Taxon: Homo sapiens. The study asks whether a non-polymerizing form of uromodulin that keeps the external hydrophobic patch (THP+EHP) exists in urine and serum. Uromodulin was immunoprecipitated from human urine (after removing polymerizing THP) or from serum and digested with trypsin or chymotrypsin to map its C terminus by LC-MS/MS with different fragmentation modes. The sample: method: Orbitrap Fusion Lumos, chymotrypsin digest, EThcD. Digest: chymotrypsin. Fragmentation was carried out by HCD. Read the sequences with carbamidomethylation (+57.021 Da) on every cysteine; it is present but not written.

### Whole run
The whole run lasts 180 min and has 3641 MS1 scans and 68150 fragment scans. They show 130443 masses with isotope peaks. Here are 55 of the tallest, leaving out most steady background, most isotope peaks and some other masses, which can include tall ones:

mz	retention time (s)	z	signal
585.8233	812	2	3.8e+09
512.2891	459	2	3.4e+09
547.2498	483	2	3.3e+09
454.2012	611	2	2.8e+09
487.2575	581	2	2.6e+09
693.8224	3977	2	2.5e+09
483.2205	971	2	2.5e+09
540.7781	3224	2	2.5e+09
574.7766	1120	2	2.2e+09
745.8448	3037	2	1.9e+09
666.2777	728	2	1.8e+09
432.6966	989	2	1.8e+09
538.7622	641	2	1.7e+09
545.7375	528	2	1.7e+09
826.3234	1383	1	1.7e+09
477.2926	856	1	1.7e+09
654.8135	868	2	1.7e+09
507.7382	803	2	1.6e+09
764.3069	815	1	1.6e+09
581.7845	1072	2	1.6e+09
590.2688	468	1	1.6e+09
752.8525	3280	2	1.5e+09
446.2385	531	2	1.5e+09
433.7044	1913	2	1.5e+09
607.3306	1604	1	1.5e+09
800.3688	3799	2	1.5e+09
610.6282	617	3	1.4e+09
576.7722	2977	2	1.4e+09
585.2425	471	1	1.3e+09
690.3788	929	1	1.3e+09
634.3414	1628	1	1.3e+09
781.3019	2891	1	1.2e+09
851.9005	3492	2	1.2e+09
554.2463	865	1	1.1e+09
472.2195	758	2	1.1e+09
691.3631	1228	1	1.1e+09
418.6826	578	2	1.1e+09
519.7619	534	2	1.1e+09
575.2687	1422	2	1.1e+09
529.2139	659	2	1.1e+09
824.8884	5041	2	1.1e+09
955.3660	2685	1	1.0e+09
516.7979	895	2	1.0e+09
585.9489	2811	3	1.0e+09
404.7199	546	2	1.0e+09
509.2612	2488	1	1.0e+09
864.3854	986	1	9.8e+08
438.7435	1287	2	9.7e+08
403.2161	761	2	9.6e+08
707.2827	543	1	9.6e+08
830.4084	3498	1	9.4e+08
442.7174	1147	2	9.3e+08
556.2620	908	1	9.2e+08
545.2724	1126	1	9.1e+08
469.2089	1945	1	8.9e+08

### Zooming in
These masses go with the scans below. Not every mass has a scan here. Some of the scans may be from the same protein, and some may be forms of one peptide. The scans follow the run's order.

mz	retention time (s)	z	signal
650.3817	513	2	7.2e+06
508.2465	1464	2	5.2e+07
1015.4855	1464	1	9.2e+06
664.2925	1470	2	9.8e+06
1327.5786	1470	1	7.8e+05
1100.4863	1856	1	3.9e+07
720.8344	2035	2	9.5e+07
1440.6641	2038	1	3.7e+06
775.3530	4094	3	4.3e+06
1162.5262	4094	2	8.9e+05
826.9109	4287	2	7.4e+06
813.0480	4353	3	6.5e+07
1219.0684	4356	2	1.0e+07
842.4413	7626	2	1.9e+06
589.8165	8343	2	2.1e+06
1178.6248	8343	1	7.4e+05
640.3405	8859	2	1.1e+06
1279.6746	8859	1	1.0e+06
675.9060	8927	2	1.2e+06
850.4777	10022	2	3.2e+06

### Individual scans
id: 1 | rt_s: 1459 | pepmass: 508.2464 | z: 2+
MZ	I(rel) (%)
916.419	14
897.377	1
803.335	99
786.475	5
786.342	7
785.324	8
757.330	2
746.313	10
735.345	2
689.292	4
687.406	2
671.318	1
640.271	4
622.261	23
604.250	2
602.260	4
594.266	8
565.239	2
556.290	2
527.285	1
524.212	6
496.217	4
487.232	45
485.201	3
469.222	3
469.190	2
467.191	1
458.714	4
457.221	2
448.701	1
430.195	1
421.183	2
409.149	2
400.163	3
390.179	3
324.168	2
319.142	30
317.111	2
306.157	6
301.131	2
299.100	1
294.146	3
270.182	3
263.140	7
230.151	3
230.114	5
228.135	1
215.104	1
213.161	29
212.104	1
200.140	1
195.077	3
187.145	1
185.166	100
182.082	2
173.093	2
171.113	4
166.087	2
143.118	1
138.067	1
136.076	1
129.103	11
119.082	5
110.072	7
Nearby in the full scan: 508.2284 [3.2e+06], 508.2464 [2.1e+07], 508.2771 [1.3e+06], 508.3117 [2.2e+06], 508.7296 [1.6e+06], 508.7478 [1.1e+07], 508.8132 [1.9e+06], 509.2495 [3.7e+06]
Interpreted peaks:
y1+	182.082
y2+	319.142
y3+	390.179
y4+	487.232
y5+	602.260
y6+	689.292
y7+	746.313
y8+	803.335
y9+	916.419
y9++	458.714
b2+	213.161
b3+	270.182
y2-H2O+	301.131
y4-H2O+	469.222
y8-H2O+	785.324
a2+	185.166
internal-LG-CO	143.118
internal-LG	171.113
internal-LGG	228.135
internal-PAH	306.157
internal-GGSD	317.111
internal-DPAH	421.183
Imm-H	110.072
Imm-Y	136.076
Peptide call: VLGGSDPAHY (prob. 99%)

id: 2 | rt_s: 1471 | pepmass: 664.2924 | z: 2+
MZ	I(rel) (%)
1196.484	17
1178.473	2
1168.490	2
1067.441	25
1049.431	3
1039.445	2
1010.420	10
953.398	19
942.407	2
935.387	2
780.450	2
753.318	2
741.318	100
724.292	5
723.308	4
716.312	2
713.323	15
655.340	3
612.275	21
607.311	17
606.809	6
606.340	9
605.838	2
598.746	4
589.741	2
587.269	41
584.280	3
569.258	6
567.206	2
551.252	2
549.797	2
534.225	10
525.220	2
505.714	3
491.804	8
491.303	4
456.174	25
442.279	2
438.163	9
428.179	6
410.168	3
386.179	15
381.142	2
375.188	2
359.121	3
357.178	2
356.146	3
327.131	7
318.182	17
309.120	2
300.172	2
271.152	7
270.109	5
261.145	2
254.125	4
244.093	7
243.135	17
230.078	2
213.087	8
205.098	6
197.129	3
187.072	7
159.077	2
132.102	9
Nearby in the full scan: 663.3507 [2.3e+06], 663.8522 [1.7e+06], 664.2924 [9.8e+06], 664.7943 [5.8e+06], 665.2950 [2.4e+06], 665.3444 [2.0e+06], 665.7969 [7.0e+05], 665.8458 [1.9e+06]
Interpreted peaks:
y1+	132.102
y2+	261.145
y4+	375.188
y6+	587.269
y7+	716.312
y9+	942.407
b2+	271.152
b3+	386.179
b5+	612.275
b6+	741.318
b8+	953.398
b9+	1010.420
b9++	505.714
b10+	1067.441
b10++	534.225
b11+	1196.484
b11++	598.746
y2-H2O+	243.135
y4-H2O+	357.178
y6-H2O+	569.258
b2-NH3+	254.125
b6-H2O+	723.308
b6-NH3+	724.292
b8-H2O+	935.387
b10-H2O+	1049.431
b10-H2O++	525.220
b11-H2O+	1178.473
b11-H2O++	589.741
a5+	584.280
a6+	713.323
a10+	1039.445
a11+	1168.490
internal-GE-CO	159.077
internal-GE	187.072
internal-DP	213.087
internal-DGG	230.078
internal-GGE	244.093
internal-PDG	270.109
internal-PDGG	327.131
internal-PEE	356.146
internal-DGGE	359.121
internal-PDGGE	456.174
Peptide call: NRDPEEPDGGEL (prob. 99%)

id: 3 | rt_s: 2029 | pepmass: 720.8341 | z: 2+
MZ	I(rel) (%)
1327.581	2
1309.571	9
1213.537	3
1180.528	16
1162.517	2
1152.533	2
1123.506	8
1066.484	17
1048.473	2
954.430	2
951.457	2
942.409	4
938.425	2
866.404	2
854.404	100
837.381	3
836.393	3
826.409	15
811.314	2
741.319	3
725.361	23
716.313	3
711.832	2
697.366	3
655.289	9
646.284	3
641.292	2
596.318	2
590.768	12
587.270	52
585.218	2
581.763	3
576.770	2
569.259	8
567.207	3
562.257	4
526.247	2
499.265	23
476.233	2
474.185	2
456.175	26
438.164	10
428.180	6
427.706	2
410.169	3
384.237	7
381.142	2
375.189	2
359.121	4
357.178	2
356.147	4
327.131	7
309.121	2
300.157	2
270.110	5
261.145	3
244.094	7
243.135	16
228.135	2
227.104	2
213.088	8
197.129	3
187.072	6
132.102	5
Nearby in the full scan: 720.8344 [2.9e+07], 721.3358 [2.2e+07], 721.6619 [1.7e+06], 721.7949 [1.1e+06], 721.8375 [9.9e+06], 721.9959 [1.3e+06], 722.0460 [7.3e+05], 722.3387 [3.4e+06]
Against scan 2, this peptide measures about 113.08 Da heavier. Recurring here: scan 2's y1+, y2+, y4+, y6+, y7+ and y9+. Moved by the same mass: scan 2's b2+ to 384.237 (b3+ here), b3+ to 499.265 (b4+ here), b5+ to 725.361 (b6+ here), b6+ to 854.404 (b7+ here), b8+ to 1066.484 (b9+ here).
Interpreted peaks:
y1+	132.102
y2+	261.145
y4+	375.189
y6+	587.270
y7+	716.313
y9+	942.409
y11+	1213.537
y12+	1327.581
b2+	228.135
b3+	384.237
b4+	499.265
b5+	596.318
b6+	725.361
b7+	854.404
b7++	427.706
b8+	951.457
b8++	476.233
b9+	1066.484
b10+	1123.506
b10++	562.257
b11+	1180.528
b11++	590.768
b12+	1309.571
b12++	655.289
y2-H2O+	243.135
y3-H2O+	300.157
y4-H2O+	357.178
y6-H2O+	569.259
b7-H2O+	836.393
b7-NH3+	837.381
b9-H2O+	1048.473
b11-H2O+	1162.517
b11-H2O++	581.763
b12-H2O++	646.284
a6+	697.366
a7+	826.409
a11+	1152.533
prec-H2O++	711.832
internal-GE	187.072
internal-DP	213.088
internal-PE	227.104
internal-GGE	244.094
internal-PDG	270.110
internal-PDGG	327.131
internal-PEE	356.147
internal-DGGE	359.121
internal-PDGGE	456.175
Peptide call: LNRDPEEPDGGEL (prob. 99%)

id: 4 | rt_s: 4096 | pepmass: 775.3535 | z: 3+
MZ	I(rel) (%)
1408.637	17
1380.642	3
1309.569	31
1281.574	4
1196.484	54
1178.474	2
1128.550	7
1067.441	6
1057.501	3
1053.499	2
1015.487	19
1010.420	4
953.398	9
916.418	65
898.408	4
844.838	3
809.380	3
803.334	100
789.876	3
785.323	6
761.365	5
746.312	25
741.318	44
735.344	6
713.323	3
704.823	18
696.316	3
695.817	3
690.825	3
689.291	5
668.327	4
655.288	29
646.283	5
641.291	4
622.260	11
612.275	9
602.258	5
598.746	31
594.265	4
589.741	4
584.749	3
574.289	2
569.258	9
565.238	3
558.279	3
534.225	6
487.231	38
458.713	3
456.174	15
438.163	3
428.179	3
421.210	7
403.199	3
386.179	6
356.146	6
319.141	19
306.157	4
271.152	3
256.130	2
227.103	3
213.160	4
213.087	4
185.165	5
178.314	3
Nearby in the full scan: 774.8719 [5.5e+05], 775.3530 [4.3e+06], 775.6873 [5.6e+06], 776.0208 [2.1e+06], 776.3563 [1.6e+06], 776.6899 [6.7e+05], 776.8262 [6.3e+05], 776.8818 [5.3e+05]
Against scan 2, this peptide measures about 996.47 Da heavier. The peaks in common include scan 2's b5+, b6+, b8+, b9+, b10+, b10++, b11+ and b11++.
Interpreted peaks:
y2+	319.141
y4+	487.231
y5+	602.258
y6+	689.291
y7+	746.312
y8+	803.334
y9+	916.418
y9++	458.713
y10+	1015.487
b2+	271.152
b3+	386.179
b5+	612.275
b6+	741.318
b8+	953.398
b9+	1010.420
b10+	1067.441
b10++	534.225
b11+	1196.484
b11++	598.746
b12+	1309.569
b12++	655.288
b13+	1408.637
b13++	704.823
b14++	761.365
b15++	789.876
y8-H2O+	785.323
y9-H2O+	898.408
b5-H2O+	594.265
b11-H2O+	1178.474
b11-H2O++	589.741
b12-H2O++	646.283
b13-H2O++	695.817
b13-NH3++	696.316
b16-H2O++	809.380
a6+	713.323
a12+	1281.574
a13+	1380.642
internal-LV-CO	185.165
internal-DP	213.087
internal-LV	213.160
internal-PE	227.103
internal-PAH	306.157
internal-PEE	356.146
internal-PDGGE	456.174
internal-PDGGEL	569.258
Peptide call: NRDPEEPDGGELVLGGSDPAHY (prob. 99%)

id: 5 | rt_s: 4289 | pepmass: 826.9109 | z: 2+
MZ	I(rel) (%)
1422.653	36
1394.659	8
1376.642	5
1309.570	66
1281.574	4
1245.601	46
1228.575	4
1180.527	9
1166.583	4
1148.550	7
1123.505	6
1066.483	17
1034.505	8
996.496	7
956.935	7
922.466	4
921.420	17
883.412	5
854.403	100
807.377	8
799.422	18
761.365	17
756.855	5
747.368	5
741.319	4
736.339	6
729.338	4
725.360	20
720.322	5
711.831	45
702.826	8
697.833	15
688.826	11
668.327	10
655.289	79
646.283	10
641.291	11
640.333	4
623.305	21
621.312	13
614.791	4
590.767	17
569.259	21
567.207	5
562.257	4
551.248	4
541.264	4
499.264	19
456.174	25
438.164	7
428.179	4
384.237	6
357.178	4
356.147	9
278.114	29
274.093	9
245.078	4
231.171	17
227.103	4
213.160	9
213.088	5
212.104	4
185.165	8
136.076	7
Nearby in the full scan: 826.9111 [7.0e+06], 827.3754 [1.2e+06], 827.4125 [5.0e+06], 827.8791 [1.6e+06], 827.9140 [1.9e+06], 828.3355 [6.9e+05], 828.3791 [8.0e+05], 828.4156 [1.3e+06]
Against scan 3, this peptide measures about 212.15 Da heavier. The peaks in common include scan 3's b7+, b9+, b10+, b10++, b11+, b11++, b12+ and b12++. Moved by the same mass: that scan's y6+ to 799.422 (y8+ here).
Interpreted peaks:
y2+	231.171
y8+	799.422
b3+	384.237
b4+	499.264
b6+	725.360
b7+	854.403
b9+	1066.483
b10+	1123.505
b10++	562.257
b11+	1180.527
b11++	590.767
b12+	1309.570
b12++	655.289
b13+	1422.653
b13++	711.831
b14++	761.365
y2-H2O+	213.160
b12-H2O++	646.283
b13-H2O++	702.826
a12+	1281.574
a13+	1394.659
internal-DP	213.088
internal-PE	227.103
internal-PEE	356.147
internal-GGEL	357.178
internal-PDGGE	456.174
internal-PDGGEL	569.259
Peptide call: LNRDPEEPDGGELVL (prob. 99%)

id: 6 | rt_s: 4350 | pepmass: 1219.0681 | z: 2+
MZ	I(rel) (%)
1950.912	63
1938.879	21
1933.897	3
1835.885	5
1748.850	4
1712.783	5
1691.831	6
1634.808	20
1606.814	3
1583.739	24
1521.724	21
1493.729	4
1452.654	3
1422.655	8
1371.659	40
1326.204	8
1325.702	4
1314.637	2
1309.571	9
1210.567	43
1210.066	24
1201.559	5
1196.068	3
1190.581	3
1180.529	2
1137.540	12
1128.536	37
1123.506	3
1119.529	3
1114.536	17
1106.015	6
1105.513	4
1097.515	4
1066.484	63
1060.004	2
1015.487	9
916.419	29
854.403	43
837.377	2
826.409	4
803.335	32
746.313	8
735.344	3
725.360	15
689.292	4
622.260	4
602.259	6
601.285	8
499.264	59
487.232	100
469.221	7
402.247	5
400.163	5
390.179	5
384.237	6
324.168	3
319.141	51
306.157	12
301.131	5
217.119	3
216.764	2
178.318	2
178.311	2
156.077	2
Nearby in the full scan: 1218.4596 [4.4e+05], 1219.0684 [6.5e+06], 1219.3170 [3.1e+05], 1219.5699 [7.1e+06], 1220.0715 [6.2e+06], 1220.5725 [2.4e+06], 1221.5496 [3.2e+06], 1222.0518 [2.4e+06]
Relative to scan 4, this peptide measures about 113.08 Da heavier. Recurring here: scan 4's y2+, y4+, y5+, y6+, y7+, y8+, y9+ and y10+. Moved by the same mass: scan 4's b2+ to 384.237 (b3+ here), b3+ to 499.264 (b4+ here), b5+ to 725.360 (b6+ here), b6+ to 854.403 (b7+ here), b8+ to 1066.484 (b9+ here).
Interpreted peaks:
y2+	319.141
y3+	390.179
y4+	487.232
y5+	602.259
y6+	689.292
y7+	746.313
y8+	803.335
y9+	916.419
y10+	1015.487
y13+	1314.637
y14+	1371.659
y16+	1583.739
y17+	1712.783
y19+	1938.879
y21++	1105.513
b3+	384.237
b4+	499.264
b6+	725.360
b7+	854.403
b9+	1066.484
b10+	1123.506
b11+	1180.529
b12+	1309.571
b13+	1422.655
b14+	1521.724
b15+	1634.808
b16+	1691.831
b17+	1748.850
b18+	1835.885
b19+	1950.912
b21++	1060.004
b22++	1128.536
y2-H2O+	301.131
y4-H2O+	469.221
b7-NH3+	837.377
b19-NH3+	1933.897
b22-H2O++	1119.529
a7+	826.409
a14+	1493.729
a15+	1606.814
prec-H2O++	1210.066
prec-NH3++	1210.567
internal-PAH	306.157
y21++ iso1	1106.015
Peptide call: LNRDPEEPDGGELVLGGSDPAHY (prob. 99%)

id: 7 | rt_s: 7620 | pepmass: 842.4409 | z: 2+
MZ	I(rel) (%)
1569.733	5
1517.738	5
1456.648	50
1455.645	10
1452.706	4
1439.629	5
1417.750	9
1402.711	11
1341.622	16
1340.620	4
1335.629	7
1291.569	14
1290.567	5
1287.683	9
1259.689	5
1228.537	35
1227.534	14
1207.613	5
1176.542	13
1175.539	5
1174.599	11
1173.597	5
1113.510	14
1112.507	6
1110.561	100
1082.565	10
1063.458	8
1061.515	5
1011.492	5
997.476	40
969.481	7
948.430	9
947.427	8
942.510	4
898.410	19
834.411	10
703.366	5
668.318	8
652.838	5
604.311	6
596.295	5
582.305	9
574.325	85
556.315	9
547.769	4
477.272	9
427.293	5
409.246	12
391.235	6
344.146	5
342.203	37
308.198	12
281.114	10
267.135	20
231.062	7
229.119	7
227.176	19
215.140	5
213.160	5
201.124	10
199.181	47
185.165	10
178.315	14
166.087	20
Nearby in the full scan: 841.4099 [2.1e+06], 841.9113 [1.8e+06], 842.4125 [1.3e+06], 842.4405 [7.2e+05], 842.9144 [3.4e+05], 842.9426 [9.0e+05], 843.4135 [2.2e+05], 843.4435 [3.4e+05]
Interpreted peaks:
y1+	166.087
y2+	267.135
y4+	477.272
y5+	574.325
b2+	213.160
b9+	834.411
b10+	997.476
b11+	1110.561
b12+	1207.613
b12++	604.311
b13++	652.838
b14+	1417.750
y5-H2O+	556.315
a2+	185.165
a10+	969.481
a11+	1082.565
internal-IPP	308.198
internal-PPLT	409.246
internal-PAHYI	582.305
Peptide call: VLGGSDPAHYIPPLTF (prob. 98%)

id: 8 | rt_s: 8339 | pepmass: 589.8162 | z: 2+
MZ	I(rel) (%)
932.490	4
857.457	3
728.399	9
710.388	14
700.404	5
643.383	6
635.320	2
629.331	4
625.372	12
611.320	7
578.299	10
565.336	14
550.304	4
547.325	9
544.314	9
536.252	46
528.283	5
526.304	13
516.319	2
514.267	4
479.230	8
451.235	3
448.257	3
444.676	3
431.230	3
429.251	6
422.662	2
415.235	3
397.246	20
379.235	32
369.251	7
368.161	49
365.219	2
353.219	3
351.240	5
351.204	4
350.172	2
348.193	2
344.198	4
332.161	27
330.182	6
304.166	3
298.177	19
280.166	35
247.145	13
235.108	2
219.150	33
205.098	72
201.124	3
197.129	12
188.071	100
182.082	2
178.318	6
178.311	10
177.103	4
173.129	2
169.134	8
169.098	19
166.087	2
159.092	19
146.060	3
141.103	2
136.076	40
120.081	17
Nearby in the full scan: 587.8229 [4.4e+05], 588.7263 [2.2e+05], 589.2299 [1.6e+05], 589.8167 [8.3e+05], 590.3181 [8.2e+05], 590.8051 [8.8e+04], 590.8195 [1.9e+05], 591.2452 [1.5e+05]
Interpreted peaks:
y1+	205.098
y2+	368.161
y4+	536.252
y5+	635.320
y8+	932.490
b2+	247.145
b3+	344.198
b5+	544.314
b6+	643.383
b5-H2O+	526.304
b6-H2O+	625.372
a2+	219.150
a5+	516.319
internal-PA-CO	141.103
internal-PA	169.098
internal-VP-CO	169.134
internal-VT-CO	173.129
internal-VP	197.129
internal-VT	201.124
internal-AY	235.108
internal-PVT-H2O	280.166
internal-PVT	298.177
internal-PAY	332.161
internal-VPVT	397.246
internal-VPAY	431.230
internal-PVTVPA	565.336
Imm-F	120.081
Imm-Y	136.076
Imm-W	159.092
Peptide call: FVPVTVPAYW (prob. 99%)

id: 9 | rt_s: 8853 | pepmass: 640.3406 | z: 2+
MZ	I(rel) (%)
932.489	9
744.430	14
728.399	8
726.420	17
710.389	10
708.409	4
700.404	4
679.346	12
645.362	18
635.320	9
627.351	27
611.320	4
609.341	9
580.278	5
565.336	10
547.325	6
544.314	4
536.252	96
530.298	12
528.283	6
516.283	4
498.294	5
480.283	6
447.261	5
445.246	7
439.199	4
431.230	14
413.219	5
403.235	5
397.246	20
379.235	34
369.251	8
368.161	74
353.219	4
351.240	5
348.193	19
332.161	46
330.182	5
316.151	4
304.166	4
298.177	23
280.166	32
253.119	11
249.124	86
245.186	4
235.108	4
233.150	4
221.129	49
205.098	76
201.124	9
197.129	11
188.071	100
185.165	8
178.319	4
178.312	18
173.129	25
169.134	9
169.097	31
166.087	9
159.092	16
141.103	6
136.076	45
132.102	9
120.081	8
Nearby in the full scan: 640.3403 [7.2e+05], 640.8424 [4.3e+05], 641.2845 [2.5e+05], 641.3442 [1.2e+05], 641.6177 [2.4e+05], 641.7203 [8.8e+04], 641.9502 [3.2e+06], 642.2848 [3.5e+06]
Against scan 8, this peptide measures about 101.05 Da heavier. Shared peaks include scan 8's y1+, y2+, y4+, y5+ and y8+. Shifted by that mass: that scan's b2+ to 348.193 (b3+ here), b3+ to 445.246 (b4+ here), b5+ to 645.362 (b6+ here), b6+ to 744.430 (b7+ here).
Interpreted peaks:
y1+	205.098
y2+	368.161
y3+	439.199
y4+	536.252
y5+	635.320
y8+	932.489
b2+	249.124
b3+	348.193
b4+	445.246
b5+	544.314
b6+	645.362
b7+	744.430
b3-H2O+	330.182
b6-H2O+	627.351
b7-H2O+	726.420
a2+	221.129
internal-PA-CO	141.103
internal-PA	169.097
internal-VP-CO	169.134
internal-VT-CO	173.129
internal-VP	197.129
internal-VT	201.124
internal-AY	235.108
internal-PVT-H2O	280.166
internal-PVT	298.177
internal-PAY	332.161
internal-VPVT	397.246
internal-VPAY	431.230
internal-PVTVPA	565.336
Imm-F	120.081
Imm-Y	136.076
Imm-W	159.092
Peptide call: TFVPVTVPAYW (prob. 99%)

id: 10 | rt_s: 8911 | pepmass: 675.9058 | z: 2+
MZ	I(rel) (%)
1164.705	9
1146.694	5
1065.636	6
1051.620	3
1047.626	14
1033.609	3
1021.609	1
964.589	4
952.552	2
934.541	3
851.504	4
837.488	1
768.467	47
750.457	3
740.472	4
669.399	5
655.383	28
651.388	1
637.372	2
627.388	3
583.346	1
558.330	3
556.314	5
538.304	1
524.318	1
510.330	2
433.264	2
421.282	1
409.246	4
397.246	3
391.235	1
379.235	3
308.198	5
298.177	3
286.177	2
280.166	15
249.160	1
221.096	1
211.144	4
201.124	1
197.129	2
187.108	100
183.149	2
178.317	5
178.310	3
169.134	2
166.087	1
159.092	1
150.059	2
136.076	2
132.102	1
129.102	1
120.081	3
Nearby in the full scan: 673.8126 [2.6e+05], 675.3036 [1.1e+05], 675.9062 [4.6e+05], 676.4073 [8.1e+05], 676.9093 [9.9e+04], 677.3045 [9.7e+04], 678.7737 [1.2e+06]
Interpreted peaks:
y2+	187.108
y3+	286.177
y6+	583.346
b2+	211.144
b3+	308.198
b4+	421.282
b6+	669.399
b7+	768.467
b9+	964.589
b10+	1065.636
b11+	1164.705
b6-H2O+	651.388
b7-H2O+	750.457
b10-H2O+	1047.626
b11-H2O+	1146.694
a2+	183.149
a7+	740.472
internal-VP-CO	169.134
internal-VP	197.129
internal-VT	201.124
internal-PVT-H2O	280.166
internal-PVT	298.177
internal-VPVT	397.246
internal-PPLT	409.246
internal-PPLTF	556.314
internal-PLTFV	558.330
internal-PPLTFV	655.383
Imm-F	120.081
Peptide call: IPPLTFVPVTVPA (prob. 99%)

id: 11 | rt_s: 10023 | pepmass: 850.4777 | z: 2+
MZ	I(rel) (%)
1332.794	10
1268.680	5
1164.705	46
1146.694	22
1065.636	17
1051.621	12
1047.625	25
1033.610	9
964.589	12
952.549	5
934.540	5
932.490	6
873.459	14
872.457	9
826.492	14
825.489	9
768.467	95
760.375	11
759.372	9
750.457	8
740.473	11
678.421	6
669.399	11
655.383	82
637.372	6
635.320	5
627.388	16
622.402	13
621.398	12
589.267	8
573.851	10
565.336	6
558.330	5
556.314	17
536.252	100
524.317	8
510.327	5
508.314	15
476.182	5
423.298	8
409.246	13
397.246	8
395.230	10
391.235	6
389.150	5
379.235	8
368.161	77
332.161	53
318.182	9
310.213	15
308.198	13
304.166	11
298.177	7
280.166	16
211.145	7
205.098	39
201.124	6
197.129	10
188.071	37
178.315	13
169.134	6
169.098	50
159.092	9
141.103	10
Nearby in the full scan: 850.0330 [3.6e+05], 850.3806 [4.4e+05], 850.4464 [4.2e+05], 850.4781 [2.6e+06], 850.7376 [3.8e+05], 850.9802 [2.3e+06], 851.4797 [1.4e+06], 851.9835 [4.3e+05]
Against scan 10, this peptide measures about 349.14 Da heavier. Recurring here: scan 10's b2+, b3+, b6+, b7+, b9+, b10+ and b11+. Moved by the same mass: that scan's y2+ to 536.252 (y4+ here), y3+ to 635.320 (y5+ here), y6+ to 932.490 (y8+ here).
Interpreted peaks:
y1+	205.098
y2+	368.161
y4+	536.252
y5+	635.320
y8+	932.490
b2+	211.145
b3+	308.198
b6+	669.399
b7+	768.467
b9+	964.589
b10+	1065.636
b11+	1164.705
b13+	1332.794
b7-H2O+	750.457
b10-H2O+	1047.625
b11-H2O+	1146.694
a7+	740.473
internal-PA-CO	141.103
internal-PA	169.098
internal-VP-CO	169.134
internal-VP	197.129
internal-VT	201.124
internal-PVT-H2O	280.166
internal-PVT	298.177
internal-PAY	332.161
internal-VPVT	397.246
internal-PPLT	409.246
internal-PPLTF	556.314
internal-PLTFV	558.330
internal-PVTVPA	565.336
internal-PPLTFV	655.383
Imm-W	159.092
Peptide call: IPPLTFVPVTVPAYW (prob. 98%)

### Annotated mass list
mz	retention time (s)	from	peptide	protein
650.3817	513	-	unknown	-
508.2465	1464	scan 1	VLGGSDPAHY	NAPSA
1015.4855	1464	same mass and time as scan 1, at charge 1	VLGGSDPAHY	NAPSA
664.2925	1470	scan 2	NRDPEEPDGGEL	NAPSA
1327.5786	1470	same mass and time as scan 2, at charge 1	NRDPEEPDGGEL	NAPSA
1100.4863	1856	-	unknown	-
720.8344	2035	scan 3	LNRDPEEPDGGEL	NAPSA
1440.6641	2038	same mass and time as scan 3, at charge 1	LNRDPEEPDGGEL	NAPSA
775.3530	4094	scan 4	NRDPEEPDGGELVLGGSDPAHY	NAPSA
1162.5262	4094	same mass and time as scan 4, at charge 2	NRDPEEPDGGELVLGGSDPAHY	NAPSA
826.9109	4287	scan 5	LNRDPEEPDGGELVL	NAPSA
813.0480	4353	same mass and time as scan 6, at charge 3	LNRDPEEPDGGELVLGGSDPAHY	NAPSA
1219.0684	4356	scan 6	LNRDPEEPDGGELVLGGSDPAHY	NAPSA
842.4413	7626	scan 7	VLGGSDPAHYIPPLTF	NAPSA
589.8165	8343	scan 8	FVPVTVPAYW	NAPSA
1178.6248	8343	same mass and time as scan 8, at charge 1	FVPVTVPAYW	NAPSA
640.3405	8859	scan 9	TFVPVTVPAYW	NAPSA
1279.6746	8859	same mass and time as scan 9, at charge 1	TFVPVTVPAYW	NAPSA
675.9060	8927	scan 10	IPPLTFVPVTVPA	NAPSA
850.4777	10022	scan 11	IPPLTFVPVTVPAYW	NAPSA

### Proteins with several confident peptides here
- Scans 1, 2, 3, 4, 5, 6, 7, 8, 9, 10 and 11: 11 peptides of Napsin-A (NAPSA, O96009). These scans cover residues 221-258 of its 420 residues.